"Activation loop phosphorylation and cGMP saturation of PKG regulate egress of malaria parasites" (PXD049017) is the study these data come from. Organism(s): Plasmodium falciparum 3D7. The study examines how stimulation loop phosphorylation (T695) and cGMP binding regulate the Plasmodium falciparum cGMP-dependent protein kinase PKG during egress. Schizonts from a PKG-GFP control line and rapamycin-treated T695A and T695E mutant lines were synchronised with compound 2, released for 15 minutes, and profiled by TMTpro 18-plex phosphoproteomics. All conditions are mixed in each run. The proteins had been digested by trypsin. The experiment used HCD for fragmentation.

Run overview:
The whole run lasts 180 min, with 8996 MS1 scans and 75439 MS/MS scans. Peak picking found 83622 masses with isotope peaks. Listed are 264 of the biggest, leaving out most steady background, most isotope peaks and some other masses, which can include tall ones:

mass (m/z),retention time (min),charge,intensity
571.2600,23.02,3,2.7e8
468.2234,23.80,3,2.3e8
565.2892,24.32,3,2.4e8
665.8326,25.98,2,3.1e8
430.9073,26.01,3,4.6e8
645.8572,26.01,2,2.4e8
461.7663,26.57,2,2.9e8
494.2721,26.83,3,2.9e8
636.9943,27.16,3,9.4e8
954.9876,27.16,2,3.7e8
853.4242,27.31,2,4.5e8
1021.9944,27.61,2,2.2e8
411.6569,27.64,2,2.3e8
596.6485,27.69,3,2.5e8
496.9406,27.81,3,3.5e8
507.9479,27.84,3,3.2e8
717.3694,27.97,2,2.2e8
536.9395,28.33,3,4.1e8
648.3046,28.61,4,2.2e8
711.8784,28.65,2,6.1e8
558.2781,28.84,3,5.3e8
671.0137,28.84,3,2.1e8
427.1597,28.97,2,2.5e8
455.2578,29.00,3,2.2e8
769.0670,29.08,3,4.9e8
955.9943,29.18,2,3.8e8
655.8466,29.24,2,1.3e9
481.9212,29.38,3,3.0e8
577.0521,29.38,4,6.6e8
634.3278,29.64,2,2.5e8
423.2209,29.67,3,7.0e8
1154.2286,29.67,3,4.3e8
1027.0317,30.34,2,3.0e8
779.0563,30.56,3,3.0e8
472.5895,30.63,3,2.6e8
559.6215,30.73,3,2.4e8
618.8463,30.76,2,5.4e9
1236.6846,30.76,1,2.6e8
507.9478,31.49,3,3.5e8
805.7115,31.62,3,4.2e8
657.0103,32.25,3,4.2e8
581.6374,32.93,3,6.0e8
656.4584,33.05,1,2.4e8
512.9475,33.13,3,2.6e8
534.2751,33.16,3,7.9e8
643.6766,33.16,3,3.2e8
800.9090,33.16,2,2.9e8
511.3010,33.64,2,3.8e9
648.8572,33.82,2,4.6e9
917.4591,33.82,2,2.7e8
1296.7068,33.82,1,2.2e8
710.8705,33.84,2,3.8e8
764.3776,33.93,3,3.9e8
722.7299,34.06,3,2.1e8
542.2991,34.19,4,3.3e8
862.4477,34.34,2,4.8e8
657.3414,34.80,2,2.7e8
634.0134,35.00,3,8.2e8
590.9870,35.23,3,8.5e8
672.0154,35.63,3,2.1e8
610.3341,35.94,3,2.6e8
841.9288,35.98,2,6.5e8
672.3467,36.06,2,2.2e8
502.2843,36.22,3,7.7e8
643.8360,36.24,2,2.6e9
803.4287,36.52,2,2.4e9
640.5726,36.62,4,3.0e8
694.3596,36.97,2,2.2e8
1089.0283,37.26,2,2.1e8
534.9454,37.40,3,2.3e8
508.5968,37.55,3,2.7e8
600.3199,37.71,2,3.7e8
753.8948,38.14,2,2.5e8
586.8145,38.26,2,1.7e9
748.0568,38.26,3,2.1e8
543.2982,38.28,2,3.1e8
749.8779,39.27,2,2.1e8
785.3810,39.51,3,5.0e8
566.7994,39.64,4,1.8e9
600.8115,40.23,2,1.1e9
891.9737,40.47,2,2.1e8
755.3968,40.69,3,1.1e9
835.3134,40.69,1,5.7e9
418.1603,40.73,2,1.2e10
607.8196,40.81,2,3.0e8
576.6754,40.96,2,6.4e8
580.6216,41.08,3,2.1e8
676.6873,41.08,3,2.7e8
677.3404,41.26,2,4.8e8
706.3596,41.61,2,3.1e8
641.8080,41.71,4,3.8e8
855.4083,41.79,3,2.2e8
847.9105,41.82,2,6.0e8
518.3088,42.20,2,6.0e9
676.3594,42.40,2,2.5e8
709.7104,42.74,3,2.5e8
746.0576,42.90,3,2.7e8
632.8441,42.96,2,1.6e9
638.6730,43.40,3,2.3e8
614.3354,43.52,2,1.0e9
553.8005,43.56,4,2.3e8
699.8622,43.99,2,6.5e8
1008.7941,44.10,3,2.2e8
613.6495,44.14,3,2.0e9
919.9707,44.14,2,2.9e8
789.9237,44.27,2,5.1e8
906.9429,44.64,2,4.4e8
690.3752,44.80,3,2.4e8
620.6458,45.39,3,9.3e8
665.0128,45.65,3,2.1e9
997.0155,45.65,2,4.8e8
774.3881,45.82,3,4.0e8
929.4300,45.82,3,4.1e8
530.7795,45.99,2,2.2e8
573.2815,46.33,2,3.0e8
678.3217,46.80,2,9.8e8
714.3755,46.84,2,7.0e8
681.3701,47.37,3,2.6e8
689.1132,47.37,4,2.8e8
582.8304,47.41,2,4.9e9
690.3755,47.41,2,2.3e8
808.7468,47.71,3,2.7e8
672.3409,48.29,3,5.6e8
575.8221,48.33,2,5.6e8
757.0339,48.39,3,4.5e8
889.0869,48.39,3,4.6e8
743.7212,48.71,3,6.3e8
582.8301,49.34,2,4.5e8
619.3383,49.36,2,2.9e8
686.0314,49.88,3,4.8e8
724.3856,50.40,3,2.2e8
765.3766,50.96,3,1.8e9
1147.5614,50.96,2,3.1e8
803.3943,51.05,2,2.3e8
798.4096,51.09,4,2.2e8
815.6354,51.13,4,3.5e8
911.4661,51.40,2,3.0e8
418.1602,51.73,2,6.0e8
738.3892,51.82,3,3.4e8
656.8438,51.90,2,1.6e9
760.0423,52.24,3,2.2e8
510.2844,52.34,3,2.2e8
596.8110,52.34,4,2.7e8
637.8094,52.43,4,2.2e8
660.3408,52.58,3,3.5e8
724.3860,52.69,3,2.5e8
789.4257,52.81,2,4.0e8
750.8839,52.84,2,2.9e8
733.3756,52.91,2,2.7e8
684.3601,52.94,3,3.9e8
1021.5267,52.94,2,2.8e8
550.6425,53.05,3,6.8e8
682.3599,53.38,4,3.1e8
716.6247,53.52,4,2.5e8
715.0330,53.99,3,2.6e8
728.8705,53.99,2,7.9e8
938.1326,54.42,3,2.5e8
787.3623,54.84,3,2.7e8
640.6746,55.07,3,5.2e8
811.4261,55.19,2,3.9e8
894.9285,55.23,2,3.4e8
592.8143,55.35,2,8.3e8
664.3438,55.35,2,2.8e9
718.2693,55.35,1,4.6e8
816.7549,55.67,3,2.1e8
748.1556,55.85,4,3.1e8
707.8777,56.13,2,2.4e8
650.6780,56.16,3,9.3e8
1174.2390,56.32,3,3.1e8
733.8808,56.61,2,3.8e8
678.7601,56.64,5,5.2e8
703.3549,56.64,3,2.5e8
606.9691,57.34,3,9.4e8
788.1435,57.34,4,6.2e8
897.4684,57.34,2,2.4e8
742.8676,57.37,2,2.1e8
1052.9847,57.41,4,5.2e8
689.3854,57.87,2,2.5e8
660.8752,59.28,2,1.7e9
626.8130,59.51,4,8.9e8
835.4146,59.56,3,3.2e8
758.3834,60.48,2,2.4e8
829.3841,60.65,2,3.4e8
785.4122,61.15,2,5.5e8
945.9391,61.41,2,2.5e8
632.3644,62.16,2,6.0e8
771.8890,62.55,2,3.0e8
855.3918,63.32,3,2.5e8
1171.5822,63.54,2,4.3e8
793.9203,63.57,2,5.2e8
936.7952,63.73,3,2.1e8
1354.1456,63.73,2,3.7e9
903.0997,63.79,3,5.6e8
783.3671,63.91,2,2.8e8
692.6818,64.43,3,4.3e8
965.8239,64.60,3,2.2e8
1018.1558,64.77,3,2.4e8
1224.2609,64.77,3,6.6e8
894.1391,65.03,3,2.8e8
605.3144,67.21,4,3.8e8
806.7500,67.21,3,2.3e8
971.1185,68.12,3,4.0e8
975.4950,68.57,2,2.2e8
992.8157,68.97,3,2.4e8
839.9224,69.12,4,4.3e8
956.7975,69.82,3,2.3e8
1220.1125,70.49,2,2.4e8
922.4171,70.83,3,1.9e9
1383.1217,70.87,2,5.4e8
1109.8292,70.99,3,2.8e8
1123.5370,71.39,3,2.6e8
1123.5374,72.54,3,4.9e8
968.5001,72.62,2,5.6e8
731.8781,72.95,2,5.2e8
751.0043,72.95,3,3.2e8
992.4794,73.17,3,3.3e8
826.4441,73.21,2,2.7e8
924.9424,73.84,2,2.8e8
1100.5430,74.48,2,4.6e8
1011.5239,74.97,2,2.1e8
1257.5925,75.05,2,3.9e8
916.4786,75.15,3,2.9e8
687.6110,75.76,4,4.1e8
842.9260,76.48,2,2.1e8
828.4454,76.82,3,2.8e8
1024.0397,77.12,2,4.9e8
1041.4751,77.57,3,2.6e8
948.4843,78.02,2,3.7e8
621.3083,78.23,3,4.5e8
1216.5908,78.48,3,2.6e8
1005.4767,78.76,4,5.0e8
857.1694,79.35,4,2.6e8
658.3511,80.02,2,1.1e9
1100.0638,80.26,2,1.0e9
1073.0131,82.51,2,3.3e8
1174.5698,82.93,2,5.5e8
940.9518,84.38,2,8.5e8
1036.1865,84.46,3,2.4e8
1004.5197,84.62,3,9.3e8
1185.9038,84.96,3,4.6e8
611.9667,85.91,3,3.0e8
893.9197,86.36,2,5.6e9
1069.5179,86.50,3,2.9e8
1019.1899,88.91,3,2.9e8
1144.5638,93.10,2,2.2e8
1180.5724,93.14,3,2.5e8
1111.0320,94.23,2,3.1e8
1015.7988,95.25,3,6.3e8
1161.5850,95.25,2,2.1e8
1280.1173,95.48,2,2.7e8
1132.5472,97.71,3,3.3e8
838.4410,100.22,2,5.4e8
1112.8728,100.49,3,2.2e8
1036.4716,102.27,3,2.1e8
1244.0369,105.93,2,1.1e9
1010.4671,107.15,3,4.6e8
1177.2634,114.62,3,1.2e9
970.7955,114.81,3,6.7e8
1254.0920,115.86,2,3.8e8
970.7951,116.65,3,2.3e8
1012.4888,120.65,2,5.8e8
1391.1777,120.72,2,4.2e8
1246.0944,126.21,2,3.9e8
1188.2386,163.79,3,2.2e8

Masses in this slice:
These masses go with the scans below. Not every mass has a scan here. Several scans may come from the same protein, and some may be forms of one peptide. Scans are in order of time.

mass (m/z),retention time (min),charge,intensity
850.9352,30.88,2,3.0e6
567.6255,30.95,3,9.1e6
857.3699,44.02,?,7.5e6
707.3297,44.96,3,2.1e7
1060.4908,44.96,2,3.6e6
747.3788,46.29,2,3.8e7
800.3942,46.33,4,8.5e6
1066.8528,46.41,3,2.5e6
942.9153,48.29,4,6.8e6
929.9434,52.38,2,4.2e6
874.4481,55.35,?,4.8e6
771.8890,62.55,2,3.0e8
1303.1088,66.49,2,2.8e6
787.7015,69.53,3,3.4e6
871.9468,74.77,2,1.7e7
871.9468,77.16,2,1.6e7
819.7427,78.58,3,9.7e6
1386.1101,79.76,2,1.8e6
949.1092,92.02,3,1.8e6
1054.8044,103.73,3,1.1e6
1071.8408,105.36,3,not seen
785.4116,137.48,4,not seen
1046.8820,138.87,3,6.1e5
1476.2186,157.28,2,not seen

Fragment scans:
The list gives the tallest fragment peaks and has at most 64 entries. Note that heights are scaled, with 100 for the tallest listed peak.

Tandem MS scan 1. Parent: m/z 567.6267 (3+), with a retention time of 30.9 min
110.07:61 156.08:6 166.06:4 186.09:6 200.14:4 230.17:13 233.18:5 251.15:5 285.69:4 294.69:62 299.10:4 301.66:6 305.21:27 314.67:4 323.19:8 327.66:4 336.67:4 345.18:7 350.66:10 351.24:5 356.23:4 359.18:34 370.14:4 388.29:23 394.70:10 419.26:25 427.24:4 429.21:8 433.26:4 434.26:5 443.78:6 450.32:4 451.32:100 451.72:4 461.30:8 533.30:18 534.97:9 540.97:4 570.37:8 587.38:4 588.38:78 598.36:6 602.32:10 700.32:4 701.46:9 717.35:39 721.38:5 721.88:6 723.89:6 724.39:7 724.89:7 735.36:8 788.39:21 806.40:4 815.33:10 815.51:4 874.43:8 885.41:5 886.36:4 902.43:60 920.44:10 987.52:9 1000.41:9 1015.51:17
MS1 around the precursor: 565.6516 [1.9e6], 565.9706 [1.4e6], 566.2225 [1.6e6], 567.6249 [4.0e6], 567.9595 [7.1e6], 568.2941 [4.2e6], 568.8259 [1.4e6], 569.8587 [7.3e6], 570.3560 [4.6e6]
Potential peptides:
  [+304.2071]-NNS[+79.9663]DANIHK[+304.2071] (0.99)
From: histone deacetylase (PF3D7_1008000, Q8IJW3)
Peak identities:
110.07	Imm-H
186.09	internal-AN
251.15	internal-IH
294.69	y(2)++
305.21	cleaved tag
351.24	y(3)++
419.26	b(1)
443.78	y(5)++
451.32	y(1)
533.30	b(2)
534.97	parent-H3PO4+++
570.37	y(2)-H2O
588.38	y(2)
602.32	b(3)-H3PO4
701.46	y(3)
717.35	b(4)-H3PO4
788.39	b(5)-H3PO4
815.33	b(4)
815.51	y(4)
886.36	b(5)
902.43	b(6)-H3PO4
1000.41	b(6)
1015.51	b(7)-H3PO4

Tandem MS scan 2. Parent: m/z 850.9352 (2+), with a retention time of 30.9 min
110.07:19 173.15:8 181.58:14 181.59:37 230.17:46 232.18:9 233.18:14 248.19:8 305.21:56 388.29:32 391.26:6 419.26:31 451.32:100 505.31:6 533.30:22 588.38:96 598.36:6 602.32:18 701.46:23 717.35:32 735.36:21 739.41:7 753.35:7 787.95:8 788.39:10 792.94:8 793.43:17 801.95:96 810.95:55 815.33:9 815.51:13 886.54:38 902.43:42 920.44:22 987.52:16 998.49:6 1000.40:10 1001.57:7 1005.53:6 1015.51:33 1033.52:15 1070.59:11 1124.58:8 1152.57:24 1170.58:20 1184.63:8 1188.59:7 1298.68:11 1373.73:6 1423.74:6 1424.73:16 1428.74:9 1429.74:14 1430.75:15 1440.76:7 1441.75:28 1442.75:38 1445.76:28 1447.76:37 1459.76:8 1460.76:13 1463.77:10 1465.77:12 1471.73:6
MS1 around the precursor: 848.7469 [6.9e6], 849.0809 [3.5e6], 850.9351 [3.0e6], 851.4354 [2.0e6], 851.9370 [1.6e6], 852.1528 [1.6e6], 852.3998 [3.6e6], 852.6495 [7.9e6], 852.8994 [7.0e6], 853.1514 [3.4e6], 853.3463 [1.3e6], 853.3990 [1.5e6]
Same neutral mass as scan 1, at another charge and at about the same time. Recurring here: that scan's b(1), b(2), b(4), b(6), y(1), y(2), y(3) and y(4).
Potential peptides:
  [+304.2071]-NNS[+79.9663]DANIHK[+304.2071] (0.99)
From: histone deacetylase (PF3D7_1008000, Q8IJW3)
Peak identities:
110.07	Imm-H
305.21	cleaved tag
391.26	a(1)
419.26	b(1)
451.32	y(1)
505.31	a(2)
533.30	b(2)
588.38	y(2)
602.32	b(3)-H3PO4
701.46	y(3)
717.35	b(4)-H3PO4
788.39	b(5)-H3PO4
801.95	parent-H3PO4++
815.33	b(4)
815.51	y(4)
886.54	y(5)
902.43	b(6)-H3PO4
1000.40	b(6)
1001.57	y(6)
1015.51	b(7)-H3PO4
1070.59	y(7)-H3PO4
1152.57	b(8)-H3PO4
1184.63	y(8)-H3PO4

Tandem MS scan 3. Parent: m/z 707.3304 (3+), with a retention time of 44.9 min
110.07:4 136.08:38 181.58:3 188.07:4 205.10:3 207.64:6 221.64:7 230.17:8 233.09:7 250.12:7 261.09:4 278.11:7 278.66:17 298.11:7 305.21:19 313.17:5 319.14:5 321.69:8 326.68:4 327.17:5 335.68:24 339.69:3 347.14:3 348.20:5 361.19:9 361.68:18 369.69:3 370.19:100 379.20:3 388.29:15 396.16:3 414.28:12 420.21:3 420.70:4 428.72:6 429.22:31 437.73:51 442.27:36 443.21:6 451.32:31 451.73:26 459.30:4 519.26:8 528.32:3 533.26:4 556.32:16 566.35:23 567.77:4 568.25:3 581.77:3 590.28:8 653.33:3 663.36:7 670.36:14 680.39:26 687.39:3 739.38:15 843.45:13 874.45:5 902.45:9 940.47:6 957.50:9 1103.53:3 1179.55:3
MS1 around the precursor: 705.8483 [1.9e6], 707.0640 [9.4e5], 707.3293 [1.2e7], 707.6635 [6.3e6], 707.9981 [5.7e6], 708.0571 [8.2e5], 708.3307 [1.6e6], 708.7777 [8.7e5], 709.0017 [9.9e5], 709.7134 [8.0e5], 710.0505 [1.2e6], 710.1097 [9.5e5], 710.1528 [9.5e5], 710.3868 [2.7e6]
Potential peptides:
  [+304.2071]-HNNS[+79.9663]YYNYNDK[+304.2071] (0.99)
From: Protein MAM3, putative (PF3D7_0932100, C0H584)
Peak identities:
110.07	Imm-H
136.08	Imm-Y
221.64	b(1)++
250.12	internal-YN-CO
278.11	internal-YN
278.66	b(2)++
305.21	cleaved tag
326.68	b(3)-H2O++
327.17	b(3)-NH3++
335.68	b(3)++
370.19	b(4)-H3PO4++
414.28	a(1)
442.27	b(1)
451.32	y(1)
451.73	b(5)-H3PO4++
528.32	a(2)
533.26	b(6)-H3PO4++
556.32	b(2)
566.35	y(2)
590.28	b(7)-H3PO4++
653.33	b(3)-NH3
663.36	y(3)-NH3
670.36	b(3)
680.39	y(3)
739.38	b(4)-H3PO4
843.45	y(4)
902.45	b(5)-H3PO4
940.47	y(5)-NH3
957.50	y(5)
1103.53	y(6)-NH3
1179.55	b(7)-H3PO4

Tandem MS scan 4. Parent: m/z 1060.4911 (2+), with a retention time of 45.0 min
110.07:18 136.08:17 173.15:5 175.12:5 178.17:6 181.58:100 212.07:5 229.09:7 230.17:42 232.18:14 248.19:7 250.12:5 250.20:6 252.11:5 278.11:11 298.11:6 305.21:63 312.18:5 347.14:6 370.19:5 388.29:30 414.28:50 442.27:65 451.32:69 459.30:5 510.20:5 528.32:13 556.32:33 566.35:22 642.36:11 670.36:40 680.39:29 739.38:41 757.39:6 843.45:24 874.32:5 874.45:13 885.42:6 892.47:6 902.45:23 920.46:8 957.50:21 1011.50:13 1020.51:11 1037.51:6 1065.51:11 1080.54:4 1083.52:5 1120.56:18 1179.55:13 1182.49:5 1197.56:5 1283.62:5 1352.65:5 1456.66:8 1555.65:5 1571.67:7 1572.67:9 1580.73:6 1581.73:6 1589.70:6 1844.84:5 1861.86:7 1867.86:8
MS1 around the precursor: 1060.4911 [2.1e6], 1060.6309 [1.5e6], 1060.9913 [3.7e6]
The same neutral mass as scan 3, at another charge and at about the same time. The peaks in common include scan 3's b(1), b(2), b(3), y(1), y(2), y(3), y(4) and y(5).
Potential peptides:
  [+304.2071]-HNNS[+79.9663]YYNYNDK[+304.2071] (0.99)
From: Protein MAM3, putative (PF3D7_0932100, C0H584)
Peak identities:
110.07	Imm-H
136.08	Imm-Y
229.09	internal-NN
250.12	internal-YN-CO
278.11	internal-YN
305.21	cleaved tag
414.28	a(1)
442.27	b(1)
451.32	y(1)
528.32	a(2)
556.32	b(2)
566.35	y(2)
642.36	a(3)
670.36	b(3)
680.39	y(3)
739.38	b(4)-H3PO4
843.45	y(4)
902.45	b(5)-H3PO4
957.50	y(5)
1011.50	parent-H3PO4++
1065.51	b(6)-H3PO4
1120.56	y(6)
1179.55	b(7)-H3PO4
1283.62	y(7)
1352.65	y(8)-H3PO4
1456.66	b(9)-H3PO4
1571.67	b(10)-H3PO4
1572.67	b(10)-H3PO4 13C
1580.73	y(10)-H3PO4
1581.73	y(10)-H3PO4 13C

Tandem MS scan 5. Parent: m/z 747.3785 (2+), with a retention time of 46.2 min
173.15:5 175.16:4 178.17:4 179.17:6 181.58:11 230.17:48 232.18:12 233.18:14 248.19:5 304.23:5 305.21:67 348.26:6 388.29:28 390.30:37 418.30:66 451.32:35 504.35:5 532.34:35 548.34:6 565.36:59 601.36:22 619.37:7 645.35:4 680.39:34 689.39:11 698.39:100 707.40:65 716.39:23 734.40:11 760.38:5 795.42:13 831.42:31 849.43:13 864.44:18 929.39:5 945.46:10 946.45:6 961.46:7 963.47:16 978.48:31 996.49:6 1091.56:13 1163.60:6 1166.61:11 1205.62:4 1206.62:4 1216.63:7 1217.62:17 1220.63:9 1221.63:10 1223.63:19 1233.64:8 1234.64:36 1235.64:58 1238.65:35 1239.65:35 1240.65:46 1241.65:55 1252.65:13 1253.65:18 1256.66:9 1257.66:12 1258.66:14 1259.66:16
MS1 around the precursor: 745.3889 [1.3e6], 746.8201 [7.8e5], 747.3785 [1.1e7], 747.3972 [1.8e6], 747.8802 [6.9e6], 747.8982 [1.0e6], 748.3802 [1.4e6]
Potential peptides:
  [+304.2071]-LNS[+79.9663]DDNK[+304.2071] (0.65)
  [+304.2071]-INS[+79.9663]DDNK[+304.2071] (0.35)
From: LisH domain-containing protein, putative (PF3D7_1303400, Q8IET1)
Peak identities under the best match:
305.21	cleaved tag
390.30	a(1)
418.30	b(1)
451.32	y(1)
504.35	a(2)
532.34	b(2)
548.34	y(2)-NH3
565.36	y(2)
601.36	b(3)-H3PO4
680.39	y(3)
698.39	parent-H3PO4++
716.39	b(4)-H3PO4
795.42	y(4)
831.42	b(5)-H3PO4
864.44	y(5)-H3PO4
929.39	b(5)
945.46	b(6)-H3PO4
978.48	y(6)-H3PO4

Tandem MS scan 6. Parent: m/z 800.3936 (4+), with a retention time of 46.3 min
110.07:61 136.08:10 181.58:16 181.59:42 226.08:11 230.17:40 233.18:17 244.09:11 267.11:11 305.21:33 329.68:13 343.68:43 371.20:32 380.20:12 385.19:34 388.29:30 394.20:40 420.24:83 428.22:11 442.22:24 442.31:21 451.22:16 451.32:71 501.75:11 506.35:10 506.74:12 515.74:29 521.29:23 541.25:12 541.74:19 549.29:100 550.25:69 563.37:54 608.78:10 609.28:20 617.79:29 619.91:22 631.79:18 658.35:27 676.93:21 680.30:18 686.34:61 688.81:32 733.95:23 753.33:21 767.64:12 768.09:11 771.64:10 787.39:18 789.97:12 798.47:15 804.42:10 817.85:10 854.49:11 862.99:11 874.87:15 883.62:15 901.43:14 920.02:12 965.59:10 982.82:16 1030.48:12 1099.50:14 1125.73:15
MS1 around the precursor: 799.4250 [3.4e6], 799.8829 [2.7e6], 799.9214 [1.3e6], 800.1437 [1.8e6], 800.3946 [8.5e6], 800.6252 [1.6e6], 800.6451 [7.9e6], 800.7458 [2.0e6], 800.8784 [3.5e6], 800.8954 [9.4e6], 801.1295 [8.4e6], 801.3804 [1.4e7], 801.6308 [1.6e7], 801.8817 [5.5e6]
Potential peptides:
  [+304.2071]-DEHTNES[+79.9663]YNEENNINQK[+304.2071]K[+304.2071] (0.99)
From: histone deacetylase (PF3D7_1008000, Q8IJW3)
Peak identities:
110.07	Imm-H
136.08	Imm-Y
226.08	internal-NE-H2O
244.09	internal-NE
267.11	internal-EH
305.21	cleaved tag
343.68	b(3)++
385.19	b(4)-H2O++
394.20	b(4)++
420.24	b(1)
442.22	b(5)-H2O++
442.31	y(2)++
451.22	b(5)++
451.32	y(1)
506.35	y(3)++
506.74	b(6)-H2O++
515.74	b(6)++
521.29	a(2)
549.29	b(2)
550.25	b(7)-H3PO4++
563.37	y(4)++
619.91	y(5)++
631.79	b(8)-H3PO4++
658.35	a(3)
676.93	y(6)++
686.34	b(3)
688.81	b(9)-H3PO4++
733.95	y(7)++
753.33	b(10)-H3PO4++
787.39	b(4)
789.97	y(8)-NH3++
798.47	y(8)++
817.85	b(11)-H3PO4++
854.49	y(9)-NH3++
862.99	y(9)++
874.87	b(12)-H3PO4++
883.62	y(2)
901.43	b(5)
920.02	y(10)++
1030.48	b(6)
1099.50	b(7)-H3PO4
1125.73	y(4)

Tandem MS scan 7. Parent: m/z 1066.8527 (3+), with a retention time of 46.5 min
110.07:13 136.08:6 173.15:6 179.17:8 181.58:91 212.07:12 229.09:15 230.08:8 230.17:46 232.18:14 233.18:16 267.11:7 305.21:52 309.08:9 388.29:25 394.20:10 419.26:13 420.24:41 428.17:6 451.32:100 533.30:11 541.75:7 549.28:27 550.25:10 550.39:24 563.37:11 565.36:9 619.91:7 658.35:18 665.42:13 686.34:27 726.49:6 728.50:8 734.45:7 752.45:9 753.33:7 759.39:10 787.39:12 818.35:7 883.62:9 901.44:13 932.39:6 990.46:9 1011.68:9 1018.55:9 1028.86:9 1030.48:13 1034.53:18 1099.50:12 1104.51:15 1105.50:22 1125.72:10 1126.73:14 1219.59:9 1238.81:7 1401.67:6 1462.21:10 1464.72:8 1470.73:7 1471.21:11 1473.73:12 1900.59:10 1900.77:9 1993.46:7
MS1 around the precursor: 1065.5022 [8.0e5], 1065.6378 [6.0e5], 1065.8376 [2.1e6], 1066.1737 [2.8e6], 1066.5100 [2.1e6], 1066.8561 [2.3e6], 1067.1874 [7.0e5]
The same neutral mass as scan 6, in a different charge state and at about the same time. Recurring here: that scan's b(4)++, b(5), b(6), y(1), y(2), y(4), y(4)++ and y(5)++.
Potential peptides:
  [+304.2071]-DEHTNES[+79.9663]YNEENNINQK[+304.2071]K[+304.2071] (0.99)
From: histone deacetylase (PF3D7_1008000, Q8IJW3)
Peak identities:
110.07	Imm-H
136.08	Imm-Y
305.21	cleaved tag
394.20	b(4)++
420.24	b(1)
451.32	y(1)
549.28	b(2)
550.25	b(7)-H3PO4++
563.37	y(4)++
619.91	y(5)++
658.35	a(3)
686.34	b(3)
753.33	b(10)-H3PO4++
759.39	a(4)
787.39	b(4)
883.62	y(2)
901.44	b(5)
1011.68	y(3)
1030.48	b(6)
1099.50	b(7)-H3PO4
1125.72	y(4)
1126.73	y(4) 13C
1238.81	y(5)

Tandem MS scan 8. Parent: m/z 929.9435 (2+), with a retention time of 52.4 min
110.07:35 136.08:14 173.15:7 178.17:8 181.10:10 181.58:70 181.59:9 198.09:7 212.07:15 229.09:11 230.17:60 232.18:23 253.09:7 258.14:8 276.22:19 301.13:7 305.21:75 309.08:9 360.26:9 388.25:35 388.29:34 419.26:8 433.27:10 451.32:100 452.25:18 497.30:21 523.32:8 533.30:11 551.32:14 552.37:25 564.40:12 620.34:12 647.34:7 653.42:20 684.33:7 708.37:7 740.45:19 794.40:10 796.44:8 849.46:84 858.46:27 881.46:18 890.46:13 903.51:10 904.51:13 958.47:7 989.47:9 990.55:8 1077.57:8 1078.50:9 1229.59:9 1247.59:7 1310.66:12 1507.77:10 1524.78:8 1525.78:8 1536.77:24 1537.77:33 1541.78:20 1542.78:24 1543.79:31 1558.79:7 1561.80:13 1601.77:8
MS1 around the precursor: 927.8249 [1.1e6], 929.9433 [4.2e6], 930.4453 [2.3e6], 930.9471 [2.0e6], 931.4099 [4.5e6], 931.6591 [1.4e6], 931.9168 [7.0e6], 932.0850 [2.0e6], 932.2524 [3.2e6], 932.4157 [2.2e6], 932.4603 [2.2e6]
Potential peptides:
  [+304.2071]-M[+15.9949]YS[+79.9663]SSYSTTK[+304.2071] (0.95)
From: histone deacetylase (PF3D7_1008000, Q8IJW3)
Peak identities:
136.08	Imm-Y
305.21	cleaved tag
451.32	y(1)
452.25	b(1)
551.32	b(2)-CH4SO
552.37	y(2)
653.42	y(3)
684.33	b(3)-H3PO4
740.45	y(4)
903.51	y(5)
990.55	y(6)
1077.57	y(7)

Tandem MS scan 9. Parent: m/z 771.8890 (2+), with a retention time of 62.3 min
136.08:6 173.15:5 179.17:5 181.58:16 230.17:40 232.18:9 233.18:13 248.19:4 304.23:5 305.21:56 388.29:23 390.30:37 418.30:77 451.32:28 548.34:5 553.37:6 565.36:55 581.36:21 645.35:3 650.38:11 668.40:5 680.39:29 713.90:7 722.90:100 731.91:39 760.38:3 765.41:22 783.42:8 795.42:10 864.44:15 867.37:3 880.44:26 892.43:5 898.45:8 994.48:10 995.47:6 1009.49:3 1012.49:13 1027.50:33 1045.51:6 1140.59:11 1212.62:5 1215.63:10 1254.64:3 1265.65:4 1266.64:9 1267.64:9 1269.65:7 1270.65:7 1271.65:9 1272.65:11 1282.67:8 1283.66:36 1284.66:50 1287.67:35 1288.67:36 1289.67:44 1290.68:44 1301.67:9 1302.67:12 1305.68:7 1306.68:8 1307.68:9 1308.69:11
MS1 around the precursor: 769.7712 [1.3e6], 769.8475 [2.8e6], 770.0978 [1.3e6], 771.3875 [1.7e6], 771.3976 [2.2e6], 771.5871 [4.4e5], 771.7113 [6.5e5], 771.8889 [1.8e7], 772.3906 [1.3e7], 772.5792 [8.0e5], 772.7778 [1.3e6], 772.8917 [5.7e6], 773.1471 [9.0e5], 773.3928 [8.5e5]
Potential peptides:
  [+304.2071]-LYS[+79.9663]DDNK[+304.2071] (0.99)
From: LisH domain-containing protein, putative (PF3D7_1303400, Q8IET1)
Peak identities:
136.08	Imm-Y
305.21	cleaved tag
390.30	a(1)
418.30	b(1)
451.32	y(1)
548.34	y(2)-NH3
553.37	a(2)
565.36	y(2)
581.36	b(2)
650.38	b(3)-H3PO4
680.39	y(3)
722.90	parent-H3PO4++
765.41	b(4)-H3PO4
795.42	y(4)
864.44	y(5)-H3PO4
880.44	b(5)-H3PO4
994.48	b(6)-H3PO4
1027.50	y(6)-H3PO4

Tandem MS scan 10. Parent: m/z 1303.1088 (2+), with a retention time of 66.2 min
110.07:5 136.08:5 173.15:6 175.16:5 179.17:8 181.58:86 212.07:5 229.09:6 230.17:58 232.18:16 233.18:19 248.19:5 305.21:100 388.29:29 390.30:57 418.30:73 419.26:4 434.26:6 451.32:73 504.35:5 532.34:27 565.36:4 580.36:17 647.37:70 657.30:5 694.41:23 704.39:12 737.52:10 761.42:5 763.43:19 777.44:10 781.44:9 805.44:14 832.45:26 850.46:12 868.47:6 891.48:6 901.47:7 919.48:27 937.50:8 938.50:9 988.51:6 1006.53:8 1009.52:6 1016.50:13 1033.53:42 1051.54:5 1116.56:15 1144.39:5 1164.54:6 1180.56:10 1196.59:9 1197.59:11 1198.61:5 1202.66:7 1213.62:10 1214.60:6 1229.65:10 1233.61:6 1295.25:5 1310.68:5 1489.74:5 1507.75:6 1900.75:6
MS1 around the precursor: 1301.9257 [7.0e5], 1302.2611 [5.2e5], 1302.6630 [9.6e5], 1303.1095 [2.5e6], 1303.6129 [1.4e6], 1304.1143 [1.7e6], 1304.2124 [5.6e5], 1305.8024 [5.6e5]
Potential peptides:
  [+304.2071]-INDGTNNM[+15.9949]IYNS[+79.9663]SSNEK[+304.2071] (0.60)
  [+304.2071]-INDGTNNM[+15.9949]IYNSS[+79.9663]SNEK[+304.2071] (0.20)
  [+304.2071]-INDGTNNM[+15.9949]IYNSSS[+79.9663]NEK[+304.2071] (0.15)
From: histone deacetylase (PF3D7_1008000, Q8IJW3)
Peak identities under the best match:
136.08	Imm-Y
229.09	internal-NN
305.21	cleaved tag
390.30	a(1)
418.30	b(1)
451.32	y(1)
504.35	a(2)
532.34	b(2)
580.36	y(2)
647.37	b(3)
694.41	y(3)
704.39	b(4)
763.43	y(4)-H2O
777.44	a(5)
781.44	y(4)
805.44	b(5)
850.46	y(5)-H2O
868.47	y(5)
891.48	a(6)
901.47	b(6)-H2O
919.48	b(6)
937.50	y(6)-H3PO4
938.50	y(6)-H3PO4 13C
1016.50	b(7)-NH3
1033.53	b(7)
1051.54	y(7)-H3PO4
1116.56	b(8)-CH4SO
1180.56	b(8)
1214.60	y(8)-H3PO4
1229.65	b(9)-CH4SO

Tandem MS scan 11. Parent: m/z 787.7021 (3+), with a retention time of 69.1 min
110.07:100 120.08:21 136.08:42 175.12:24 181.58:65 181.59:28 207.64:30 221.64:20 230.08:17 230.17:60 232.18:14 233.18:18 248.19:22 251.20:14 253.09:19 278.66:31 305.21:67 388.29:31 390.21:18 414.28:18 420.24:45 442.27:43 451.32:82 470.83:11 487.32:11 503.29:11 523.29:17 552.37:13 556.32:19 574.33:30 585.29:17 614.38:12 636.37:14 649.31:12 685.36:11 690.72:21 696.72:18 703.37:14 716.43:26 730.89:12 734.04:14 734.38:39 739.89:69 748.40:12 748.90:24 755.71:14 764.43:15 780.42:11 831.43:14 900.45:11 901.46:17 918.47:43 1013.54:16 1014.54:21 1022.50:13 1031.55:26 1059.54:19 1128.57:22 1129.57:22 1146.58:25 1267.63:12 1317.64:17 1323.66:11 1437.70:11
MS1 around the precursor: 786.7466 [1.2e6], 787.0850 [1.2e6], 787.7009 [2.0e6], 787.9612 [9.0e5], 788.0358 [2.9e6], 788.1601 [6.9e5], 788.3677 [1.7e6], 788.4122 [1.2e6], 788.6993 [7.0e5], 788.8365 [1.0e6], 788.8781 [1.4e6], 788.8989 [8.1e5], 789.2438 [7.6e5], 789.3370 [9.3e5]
Potential peptides:
  [+304.2071]-MSLQM[+15.9949]S[+79.9663]HDISQEALNTR (0.99)
From: histone deacetylase (PF3D7_1008000, Q8IJW3)
Peak identities:
110.07	Imm-H
175.12	y(1)
278.66	y(5)-H2O++
305.21	cleaved tag
390.21	y(3)
503.29	y(4)
523.29	b(2)
556.32	y(5)-H2O
574.33	y(5)
636.37	b(3)
685.36	y(6)-H2O
703.37	y(6)
764.43	b(4)
831.43	y(7)
900.45	y(8)-H2O
918.47	y(8)
1013.54	y(9)-H2O
1031.55	y(9)
1128.57	y(10)-H2O
1129.57	y(10)-H2O 13C
1146.58	y(10)

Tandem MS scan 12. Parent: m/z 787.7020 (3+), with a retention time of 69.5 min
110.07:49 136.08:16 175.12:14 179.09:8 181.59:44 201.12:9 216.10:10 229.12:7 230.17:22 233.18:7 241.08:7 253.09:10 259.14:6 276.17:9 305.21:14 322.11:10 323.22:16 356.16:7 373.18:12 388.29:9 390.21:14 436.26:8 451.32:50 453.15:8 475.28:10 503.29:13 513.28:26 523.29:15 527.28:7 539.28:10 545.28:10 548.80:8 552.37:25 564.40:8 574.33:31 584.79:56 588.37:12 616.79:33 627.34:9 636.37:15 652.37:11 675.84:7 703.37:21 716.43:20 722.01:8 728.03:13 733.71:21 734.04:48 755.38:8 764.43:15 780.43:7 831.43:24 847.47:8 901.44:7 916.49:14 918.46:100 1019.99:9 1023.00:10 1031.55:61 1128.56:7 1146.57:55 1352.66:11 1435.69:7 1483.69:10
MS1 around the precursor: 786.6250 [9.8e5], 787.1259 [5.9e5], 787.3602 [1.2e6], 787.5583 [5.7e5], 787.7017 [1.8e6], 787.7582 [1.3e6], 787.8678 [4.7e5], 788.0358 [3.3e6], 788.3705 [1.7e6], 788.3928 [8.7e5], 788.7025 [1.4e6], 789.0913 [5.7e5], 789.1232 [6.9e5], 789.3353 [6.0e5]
Same precursor as scan 11 and at about the same time. Shared peaks include that scan's y(3), y(4), y(5), y(6), y(7), y(8), y(9) and y(10).
Potential peptides:
  [+304.2071]-MSLQM[+15.9949]S[+79.9663]HDISQEALNTR (0.98)
From: histone deacetylase (PF3D7_1008000, Q8IJW3)
Peak identities:
110.07	Imm-H
175.12	y(1)
201.12	internal-SL
216.10	internal-SQ
229.12	internal-DI
253.09	internal-HD
259.14	y(2)-NH3
276.17	y(2)
305.21	cleaved tag
373.18	y(3)-NH3
390.21	y(3)
436.26	b(1)
503.29	y(4)
523.29	b(2)
574.33	y(5)
616.79	b(8)-H3PO4++
636.37	b(3)
703.37	y(6)
764.43	b(4)
831.43	y(7)
847.47	b(5)-CH4SO
901.44	y(8)-NH3
918.46	y(8)
1031.55	y(9)
1128.56	y(10)-H2O
1146.57	y(10)
1352.66	y(12)-H3PO4

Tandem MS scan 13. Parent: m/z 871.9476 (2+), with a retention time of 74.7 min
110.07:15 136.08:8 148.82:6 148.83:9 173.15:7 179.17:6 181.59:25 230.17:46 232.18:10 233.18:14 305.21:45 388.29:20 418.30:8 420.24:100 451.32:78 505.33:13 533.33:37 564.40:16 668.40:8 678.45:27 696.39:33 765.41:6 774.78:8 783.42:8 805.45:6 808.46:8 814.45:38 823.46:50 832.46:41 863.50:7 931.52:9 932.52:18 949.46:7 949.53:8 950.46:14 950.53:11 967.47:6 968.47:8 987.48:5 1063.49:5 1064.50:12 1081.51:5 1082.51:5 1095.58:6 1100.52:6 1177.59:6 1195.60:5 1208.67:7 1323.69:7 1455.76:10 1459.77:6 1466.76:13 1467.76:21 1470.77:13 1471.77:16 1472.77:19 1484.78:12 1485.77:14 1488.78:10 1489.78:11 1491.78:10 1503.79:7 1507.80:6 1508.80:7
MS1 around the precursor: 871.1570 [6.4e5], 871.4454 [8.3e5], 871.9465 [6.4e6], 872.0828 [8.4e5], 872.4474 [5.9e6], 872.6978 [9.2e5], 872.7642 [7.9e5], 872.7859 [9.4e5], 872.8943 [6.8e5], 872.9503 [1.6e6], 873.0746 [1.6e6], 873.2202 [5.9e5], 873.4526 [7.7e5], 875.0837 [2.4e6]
Potential peptides:
  [+304.2071]-DIYSS[+79.9663]DNIK[+304.2071] (0.90)
  [+304.2071]-DIYS[+79.9663]SDNIK[+304.2071] (0.10)
From: Protein MAM3, putative (PF3D7_0932100, C0H584)
Peak identities under the best match:
136.08	Imm-Y
305.21	cleaved tag
420.24	b(1)
451.32	y(1)
505.33	a(2)
533.33	b(2)
564.40	y(2)
668.40	a(3)
678.45	y(3)
696.39	b(3)
765.41	b(4)-H2O
783.42	b(4)
949.53	y(6)-H3PO4
967.47	b(6)-H3PO4
1081.51	b(7)-H3PO4
1082.51	b(7)-H3PO4 13C

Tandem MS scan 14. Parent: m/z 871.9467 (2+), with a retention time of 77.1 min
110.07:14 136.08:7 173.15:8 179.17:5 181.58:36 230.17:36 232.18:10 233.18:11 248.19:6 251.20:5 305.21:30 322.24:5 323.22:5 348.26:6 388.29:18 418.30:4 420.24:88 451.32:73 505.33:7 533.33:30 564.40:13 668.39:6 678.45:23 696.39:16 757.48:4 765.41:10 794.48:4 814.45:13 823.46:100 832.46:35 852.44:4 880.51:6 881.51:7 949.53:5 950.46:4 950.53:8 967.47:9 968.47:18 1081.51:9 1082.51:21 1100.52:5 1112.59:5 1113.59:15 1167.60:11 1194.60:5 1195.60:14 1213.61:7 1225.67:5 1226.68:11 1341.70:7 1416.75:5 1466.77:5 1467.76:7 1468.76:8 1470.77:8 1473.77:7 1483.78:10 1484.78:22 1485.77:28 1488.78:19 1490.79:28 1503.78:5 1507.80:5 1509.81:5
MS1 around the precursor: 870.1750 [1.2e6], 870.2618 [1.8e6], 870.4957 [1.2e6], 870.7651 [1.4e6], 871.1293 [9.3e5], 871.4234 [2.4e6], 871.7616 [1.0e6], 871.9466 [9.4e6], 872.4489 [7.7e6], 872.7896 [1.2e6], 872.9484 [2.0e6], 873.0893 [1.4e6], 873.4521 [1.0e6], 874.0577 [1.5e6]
The same precursor as scan 13, but 2 min later. A modification may sit on another residue here, which would move the fragments between the two sites. Shared peaks include scan 13's b(1), b(2), b(3), y(1), y(2) and y(3).
Potential peptides:
  [+304.2071]-DIYS[+79.9663]SDNIK[+304.2071] (0.95)
From: Protein MAM3, putative (PF3D7_0932100, C0H584)
Peak identities:
136.08	Imm-Y
305.21	cleaved tag
420.24	b(1)
451.32	y(1)
505.33	a(2)
533.33	b(2)
564.40	y(2)
668.39	a(3)
678.45	y(3)
696.39	b(3)
765.41	b(4)-H3PO4
852.44	b(5)-H3PO4
880.51	y(5)
949.53	y(6)-H3PO4
967.47	b(6)-H3PO4
1081.51	b(7)-H3PO4
1112.59	y(7)-H3PO4
1194.60	b(8)-H3PO4
1225.67	y(8)-H3PO4

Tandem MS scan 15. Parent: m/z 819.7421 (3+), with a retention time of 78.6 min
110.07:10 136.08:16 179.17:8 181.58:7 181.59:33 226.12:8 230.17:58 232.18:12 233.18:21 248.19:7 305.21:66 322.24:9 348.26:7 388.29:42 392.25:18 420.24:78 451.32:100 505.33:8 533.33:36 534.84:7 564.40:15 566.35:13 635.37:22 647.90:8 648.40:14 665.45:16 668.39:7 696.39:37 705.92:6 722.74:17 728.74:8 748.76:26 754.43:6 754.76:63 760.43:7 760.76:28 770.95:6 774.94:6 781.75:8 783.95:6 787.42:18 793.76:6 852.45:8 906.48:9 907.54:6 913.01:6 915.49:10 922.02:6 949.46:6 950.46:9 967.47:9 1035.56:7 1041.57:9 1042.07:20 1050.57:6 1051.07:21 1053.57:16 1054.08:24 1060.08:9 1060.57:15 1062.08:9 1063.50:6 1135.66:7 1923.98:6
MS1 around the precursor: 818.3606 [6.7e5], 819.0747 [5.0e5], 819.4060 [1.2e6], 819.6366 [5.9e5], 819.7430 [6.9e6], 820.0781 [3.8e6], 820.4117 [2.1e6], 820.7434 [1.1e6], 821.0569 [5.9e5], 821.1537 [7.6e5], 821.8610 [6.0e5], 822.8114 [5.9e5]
Potential peptides:
  [+304.2071]-DIYSS[+79.9663]DNIK[+304.2071]S[+79.9663]DK[+304.2071] (0.35)
  [+304.2071]-DIYS[+79.9663]SDNIK[+304.2071]S[+79.9663]DK[+304.2071] (0.15)
From: Protein MAM3, putative (PF3D7_0932100, C0H584), if the peptide is right
Peak identities under the best match:
136.08	Imm-Y
305.21	cleaved tag
392.25	a(1)
420.24	b(1)
451.32	y(1)
505.33	a(2)
533.33	b(2)
566.35	y(2)
635.37	y(3)-H3PO4
647.90	y(6)-H3PO4++
668.39	a(3)
696.39	b(3)
852.45	b(5)-H3PO4
967.47	b(6)-H3PO4

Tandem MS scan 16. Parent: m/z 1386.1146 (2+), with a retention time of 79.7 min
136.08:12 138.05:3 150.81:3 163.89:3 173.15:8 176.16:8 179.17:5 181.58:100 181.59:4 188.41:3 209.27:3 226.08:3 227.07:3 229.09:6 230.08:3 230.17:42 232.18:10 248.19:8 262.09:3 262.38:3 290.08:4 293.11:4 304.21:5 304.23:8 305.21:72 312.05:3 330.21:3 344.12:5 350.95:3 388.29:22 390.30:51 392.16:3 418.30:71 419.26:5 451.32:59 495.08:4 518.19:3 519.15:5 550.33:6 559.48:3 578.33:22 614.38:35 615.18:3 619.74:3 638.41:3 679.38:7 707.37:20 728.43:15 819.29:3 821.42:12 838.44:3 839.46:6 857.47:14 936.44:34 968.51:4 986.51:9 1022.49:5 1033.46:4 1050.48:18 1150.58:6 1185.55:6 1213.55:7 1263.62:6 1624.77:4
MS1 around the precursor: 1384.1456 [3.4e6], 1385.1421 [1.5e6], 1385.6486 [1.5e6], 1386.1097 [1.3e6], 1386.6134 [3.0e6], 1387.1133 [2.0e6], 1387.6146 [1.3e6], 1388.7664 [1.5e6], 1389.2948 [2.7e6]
Potential peptides:
  [+304.2071]-IC[+57.0215]ENDNYT[+79.9663]NNYEENYK[+304.2071] (0.95)
From: histone deacetylase (PF3D7_1008000, Q8IJW3)
Peak identities:
136.08	Imm-Y
229.09	internal-NN
230.08	internal-ND
262.09	internal-C[+57.0215]E-CO
290.08	internal-C[+57.0215]E
293.11	internal-YE
305.21	cleaved tag
344.12	internal-NDN
390.30	a(1)
392.16	internal-NNY
418.30	b(1)
451.32	y(1)
519.15	internal-C[+57.0215]END
550.33	a(2)
578.33	b(2)
614.38	y(2)
679.38	a(3)
707.37	b(3)
728.43	y(3)
821.42	b(4)
839.46	y(4)-H2O
857.47	y(4)
936.44	b(5)
968.51	y(5)-H2O
986.51	y(5)
1022.49	a(6)
1033.46	b(6)-NH3
1050.48	b(6)
1185.55	a(7)
1213.55	b(7)
1263.62	y(7)

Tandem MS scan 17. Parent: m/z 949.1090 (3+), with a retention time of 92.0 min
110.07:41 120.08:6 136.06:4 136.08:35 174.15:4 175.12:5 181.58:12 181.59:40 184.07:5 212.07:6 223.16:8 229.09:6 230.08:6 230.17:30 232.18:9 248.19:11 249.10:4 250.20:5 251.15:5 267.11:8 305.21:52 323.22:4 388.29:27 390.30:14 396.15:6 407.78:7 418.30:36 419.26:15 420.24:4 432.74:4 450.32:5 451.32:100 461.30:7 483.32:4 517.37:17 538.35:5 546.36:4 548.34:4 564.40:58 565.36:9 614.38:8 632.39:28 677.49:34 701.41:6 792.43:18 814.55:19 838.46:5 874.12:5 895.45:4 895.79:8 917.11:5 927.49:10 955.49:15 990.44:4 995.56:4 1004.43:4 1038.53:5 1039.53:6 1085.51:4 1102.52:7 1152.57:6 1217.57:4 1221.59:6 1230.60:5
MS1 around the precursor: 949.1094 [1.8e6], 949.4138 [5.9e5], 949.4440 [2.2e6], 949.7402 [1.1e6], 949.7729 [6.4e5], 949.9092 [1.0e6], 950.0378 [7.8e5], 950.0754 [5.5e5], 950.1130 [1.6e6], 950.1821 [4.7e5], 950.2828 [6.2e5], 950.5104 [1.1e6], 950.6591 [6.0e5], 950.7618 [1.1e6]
Potential peptides:
  [+304.2071]-LVDC[+57.0215]YM[+15.9949]NS[+79.9663]NM[+15.9949]EEEHLLK[+304.2071] (0.99)
From: LisH domain-containing protein, putative (PF3D7_1303400, Q8IET1)
Peak identities:
110.07	Imm-H
136.08	Imm-Y
223.16	internal-HL-CO
249.10	internal-EH-H2O
251.15	internal-HL
267.11	internal-EH
305.21	cleaved tag
390.30	a(1)
396.15	internal-EEH
407.78	y(4)++
418.30	b(1)
451.32	y(1)
517.37	b(2)
564.40	y(2)
614.38	b(3)-H2O
632.39	b(3)
677.49	y(3)
792.43	b(4)
814.55	y(4)
927.49	a(5)
955.49	b(5)
1038.53	b(6)-CH4SO
1039.53	b(6)-CH4SO 13C
1102.52	b(6)
1152.57	b(7)-CH4SO

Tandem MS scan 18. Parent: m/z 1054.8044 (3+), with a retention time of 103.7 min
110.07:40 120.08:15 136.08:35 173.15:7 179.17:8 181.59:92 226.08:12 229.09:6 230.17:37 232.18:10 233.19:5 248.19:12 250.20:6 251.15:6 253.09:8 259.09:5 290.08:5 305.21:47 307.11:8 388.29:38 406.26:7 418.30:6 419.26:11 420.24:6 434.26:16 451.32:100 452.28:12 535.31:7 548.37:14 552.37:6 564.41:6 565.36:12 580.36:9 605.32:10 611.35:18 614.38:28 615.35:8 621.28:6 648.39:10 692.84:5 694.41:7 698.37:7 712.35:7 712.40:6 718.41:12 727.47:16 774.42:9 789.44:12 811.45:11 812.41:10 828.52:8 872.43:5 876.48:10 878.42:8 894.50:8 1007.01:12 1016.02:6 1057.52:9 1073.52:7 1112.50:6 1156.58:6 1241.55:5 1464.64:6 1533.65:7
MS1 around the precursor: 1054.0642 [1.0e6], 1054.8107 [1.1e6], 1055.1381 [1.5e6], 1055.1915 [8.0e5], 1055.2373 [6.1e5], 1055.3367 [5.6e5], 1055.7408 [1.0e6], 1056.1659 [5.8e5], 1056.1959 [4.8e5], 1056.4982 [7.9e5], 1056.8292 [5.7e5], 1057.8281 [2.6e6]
Potential peptides: not identified

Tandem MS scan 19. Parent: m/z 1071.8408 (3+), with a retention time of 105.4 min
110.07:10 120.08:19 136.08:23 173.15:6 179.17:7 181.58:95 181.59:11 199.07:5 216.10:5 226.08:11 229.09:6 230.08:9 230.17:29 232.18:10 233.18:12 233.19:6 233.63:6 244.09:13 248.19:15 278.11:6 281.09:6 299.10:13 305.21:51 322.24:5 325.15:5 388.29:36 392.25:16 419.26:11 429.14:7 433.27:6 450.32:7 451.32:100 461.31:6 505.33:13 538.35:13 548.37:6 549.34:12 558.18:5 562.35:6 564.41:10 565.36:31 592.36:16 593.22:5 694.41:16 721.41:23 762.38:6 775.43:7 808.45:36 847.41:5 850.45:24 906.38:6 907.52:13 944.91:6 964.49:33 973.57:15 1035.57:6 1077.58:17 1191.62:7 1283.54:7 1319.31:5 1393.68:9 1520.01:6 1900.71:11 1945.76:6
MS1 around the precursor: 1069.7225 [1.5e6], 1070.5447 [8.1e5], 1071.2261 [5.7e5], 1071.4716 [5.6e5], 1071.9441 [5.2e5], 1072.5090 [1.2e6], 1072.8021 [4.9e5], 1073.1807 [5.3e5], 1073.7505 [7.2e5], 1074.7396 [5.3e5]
Potential peptides:
  [+304.2071]-SLSEENLNDS[+79.9663]LFSNDEQVNENK[+304.2071] (0.65)
  [+304.2071]-SLSEENLNDSLFS[+79.9663]NDEQVNENK[+304.2071] (0.30)
From: histone deacetylase (PF3D7_1008000, Q8IJW3)
Peak identities under the best match:
120.08	Imm-F
305.21	cleaved tag
392.25	b(1)
451.32	y(1)
505.33	b(2)
565.36	y(2)
592.36	b(3)
694.41	y(3)
721.41	b(4)
808.45	y(4)
850.45	b(5)
907.52	y(5)
964.49	b(6)
1035.57	y(6)
1077.58	b(7)
1191.62	b(8)
1393.68	y(9)

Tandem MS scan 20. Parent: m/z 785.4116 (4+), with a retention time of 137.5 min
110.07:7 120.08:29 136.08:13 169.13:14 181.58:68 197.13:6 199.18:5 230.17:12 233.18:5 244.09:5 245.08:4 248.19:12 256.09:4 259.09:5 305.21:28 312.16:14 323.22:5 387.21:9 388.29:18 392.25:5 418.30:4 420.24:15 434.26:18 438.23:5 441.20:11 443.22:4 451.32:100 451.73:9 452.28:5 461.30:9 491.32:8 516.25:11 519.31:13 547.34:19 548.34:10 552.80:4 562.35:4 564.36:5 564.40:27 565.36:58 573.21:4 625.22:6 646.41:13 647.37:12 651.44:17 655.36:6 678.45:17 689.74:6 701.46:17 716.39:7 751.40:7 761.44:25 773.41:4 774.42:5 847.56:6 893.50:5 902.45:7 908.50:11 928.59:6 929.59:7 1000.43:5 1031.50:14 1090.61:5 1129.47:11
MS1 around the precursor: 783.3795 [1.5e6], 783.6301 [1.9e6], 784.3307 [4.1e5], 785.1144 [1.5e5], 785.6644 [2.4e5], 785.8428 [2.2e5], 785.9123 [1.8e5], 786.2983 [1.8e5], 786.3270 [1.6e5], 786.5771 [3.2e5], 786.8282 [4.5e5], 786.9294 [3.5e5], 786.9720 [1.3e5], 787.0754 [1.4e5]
Potential peptides:
  [+304.2071]-DVQS[+79.9663]GEEIIGLIDDDNINLHLK[+304.2071] (0.99)
From: Protein MAM3, putative (PF3D7_0932100, C0H584)
Peak identities:
110.07	Imm-H
305.21	cleaved tag
392.25	a(1)
420.24	b(1)
451.32	y(1)
491.32	a(2)
519.31	b(2)
564.40	y(2)
647.37	b(3)
701.46	y(3)
716.39	b(4)-H3PO4
773.41	b(5)-H3PO4
902.45	b(6)-H3PO4
928.59	y(5)
929.59	y(5) 13C
1000.43	b(6)
1031.50	b(7)-H3PO4
1129.47	b(7)

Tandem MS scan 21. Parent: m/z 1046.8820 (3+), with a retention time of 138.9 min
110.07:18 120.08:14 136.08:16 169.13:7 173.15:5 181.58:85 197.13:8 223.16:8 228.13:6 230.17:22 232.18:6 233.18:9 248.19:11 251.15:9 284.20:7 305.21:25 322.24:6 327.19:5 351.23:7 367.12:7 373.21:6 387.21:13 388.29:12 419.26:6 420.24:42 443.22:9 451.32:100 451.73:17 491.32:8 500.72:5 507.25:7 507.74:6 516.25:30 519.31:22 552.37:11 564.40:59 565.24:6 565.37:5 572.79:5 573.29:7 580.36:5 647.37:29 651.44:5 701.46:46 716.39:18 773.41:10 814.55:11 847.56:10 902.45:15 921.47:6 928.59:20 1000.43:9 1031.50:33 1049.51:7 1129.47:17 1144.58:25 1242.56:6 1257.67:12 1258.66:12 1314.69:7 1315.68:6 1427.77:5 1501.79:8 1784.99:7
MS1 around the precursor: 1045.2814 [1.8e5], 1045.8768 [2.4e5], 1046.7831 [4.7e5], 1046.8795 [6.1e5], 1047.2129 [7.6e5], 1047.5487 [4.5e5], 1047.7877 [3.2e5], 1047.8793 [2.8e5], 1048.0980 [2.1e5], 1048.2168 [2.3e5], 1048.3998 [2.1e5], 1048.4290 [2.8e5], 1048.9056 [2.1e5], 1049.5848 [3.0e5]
The same neutral mass as scan 20, in a different charge state. Recurring here: that scan's b(2), b(3), b(6), b(7), y(1), y(2), y(3) and y(5).
Potential peptides:
  [+304.2071]-DVQS[+79.9663]GEEIIGLIDDDNINLHLK[+304.2071] (0.99)
From: Protein MAM3, putative (PF3D7_0932100, C0H584)
Peak identities:
110.07	Imm-H
223.16	internal-LH-CO
228.13	internal-VQ
251.15	internal-LH
284.20	internal-IIG
305.21	cleaved tag
351.23	y(3)++
420.24	b(1)
451.32	y(1)
491.32	a(2)
519.31	b(2)
564.40	y(2)
647.37	b(3)
701.46	y(3)
716.39	b(4)-H3PO4
773.41	b(5)-H3PO4
814.55	y(4)
902.45	b(6)-H3PO4
928.59	y(5)
1000.43	b(6)
1031.50	b(7)-H3PO4
1129.47	b(7)
1144.58	b(8)-H3PO4
1242.56	b(8)
1257.67	b(9)-H3PO4
1258.66	b(9)-H3PO4 13C
1314.69	b(10)-H3PO4
1427.77	b(11)-H3PO4

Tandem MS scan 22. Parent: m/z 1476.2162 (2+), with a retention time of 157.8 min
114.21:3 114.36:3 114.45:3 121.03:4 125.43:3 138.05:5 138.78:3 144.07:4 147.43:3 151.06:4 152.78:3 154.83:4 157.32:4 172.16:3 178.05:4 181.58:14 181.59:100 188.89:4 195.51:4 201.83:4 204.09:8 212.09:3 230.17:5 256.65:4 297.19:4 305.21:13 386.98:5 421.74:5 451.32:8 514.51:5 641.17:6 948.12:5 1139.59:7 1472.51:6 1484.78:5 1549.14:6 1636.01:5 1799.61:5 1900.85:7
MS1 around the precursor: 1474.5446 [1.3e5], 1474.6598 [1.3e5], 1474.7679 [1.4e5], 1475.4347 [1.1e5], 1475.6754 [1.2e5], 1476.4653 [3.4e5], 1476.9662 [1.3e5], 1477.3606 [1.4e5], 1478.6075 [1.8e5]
Potential peptides: not identified

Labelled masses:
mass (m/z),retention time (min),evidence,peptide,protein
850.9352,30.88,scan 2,[+304.2071]-NNS[+79.9663]DANIHK[+304.2071],histone deacetylase (Q8IJW3)
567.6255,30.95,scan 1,[+304.2071]-NNS[+79.9663]DANIHK[+304.2071],histone deacetylase (Q8IJW3)
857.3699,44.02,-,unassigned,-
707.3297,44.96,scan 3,[+304.2071]-HNNS[+79.9663]YYNYNDK[+304.2071],"Protein MAM3, putative (C0H584)"
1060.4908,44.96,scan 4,[+304.2071]-HNNS[+79.9663]YYNYNDK[+304.2071],"Protein MAM3, putative (C0H584)"
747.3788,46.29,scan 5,[+304.2071]-LNS[+79.9663]DDNK[+304.2071] (I or L uncertain),"LisH domain-containing protein, putative (Q8IET1)"
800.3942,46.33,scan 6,[+304.2071]-DEHTNES[+79.9663]YNEENNINQK[+304.2071]K[+304.2071],histone deacetylase (Q8IJW3)
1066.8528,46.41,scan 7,[+304.2071]-DEHTNES[+79.9663]YNEENNINQK[+304.2071]K[+304.2071],histone deacetylase (Q8IJW3)
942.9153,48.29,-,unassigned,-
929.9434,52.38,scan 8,[+304.2071]-M[+15.9949]YS[+79.9663]SSYSTTK[+304.2071],histone deacetylase (Q8IJW3)
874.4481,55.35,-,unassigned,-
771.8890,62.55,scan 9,[+304.2071]-LYS[+79.9663]DDNK[+304.2071],"LisH domain-containing protein, putative (Q8IET1)"
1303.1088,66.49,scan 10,[+304.2071]-INDGTNNM[+15.9949]IYNS[+79.9663]SSNEK[+304.2071] (site uncertain),histone deacetylase (Q8IJW3)
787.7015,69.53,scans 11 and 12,[+304.2071]-MSLQM[+15.9949]S[+79.9663]HDISQEALNTR,histone deacetylase (Q8IJW3)
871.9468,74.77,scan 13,[+304.2071]-DIYSS[+79.9663]DNIK[+304.2071] (site uncertain),"Protein MAM3, putative (C0H584)"
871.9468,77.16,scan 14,[+304.2071]-DIYS[+79.9663]SDNIK[+304.2071],"Protein MAM3, putative (C0H584)"
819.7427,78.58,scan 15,[+304.2071]-DIYSS[+79.9663]DNIK[+304.2071]S[+79.9663]DK[+304.2071] (only a guess),"Protein MAM3, putative (C0H584), if the peptide is right"
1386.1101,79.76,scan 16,[+304.2071]-IC[+57.0215]ENDNYT[+79.9663]NNYEENYK[+304.2071],histone deacetylase (Q8IJW3)
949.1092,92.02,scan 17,[+304.2071]-LVDC[+57.0215]YM[+15.9949]NS[+79.9663]NM[+15.9949]EEEHLLK[+304.2071],"LisH domain-containing protein, putative (Q8IET1)"
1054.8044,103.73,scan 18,unassigned,-
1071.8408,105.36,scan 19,[+304.2071]-SLSEENLNDS[+79.9663]LFSNDEQVNENK[+304.2071] (site uncertain),histone deacetylase (Q8IJW3)
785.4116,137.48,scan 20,[+304.2071]-DVQS[+79.9663]GEEIIGLIDDDNINLHLK[+304.2071],"Protein MAM3, putative (C0H584)"
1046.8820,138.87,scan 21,[+304.2071]-DVQS[+79.9663]GEEIIGLIDDDNINLHLK[+304.2071],"Protein MAM3, putative (C0H584)"
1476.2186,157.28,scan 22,unassigned,-

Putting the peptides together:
- Scans 1, 2, 6, 7, 8, 10, 11, 12, 16 and 19: 7 peptides of histone deacetylase (PF3D7_1008000, Q8IJW3). These scans cover residues 305-326, 338-346, 390-399, 457-473, 785-802, 904-919 and 2036-2052 of its 2379 residues.
- Scans 3, 4, 13, 14, 20 and 21: 3 peptides of Protein MAM3, putative (PF3D7_0932100, C0H584). These scans cover residues 712-744 and 765-773 of its 1274 residues. Scan 15 may belong here too.
- Scans 5, 9 and 17: 3 peptides of LisH domain-containing protein, putative (PF3D7_1303400, Q8IET1). These scans cover residues 573-579, 601-607 and 885-901 of its 1022 residues.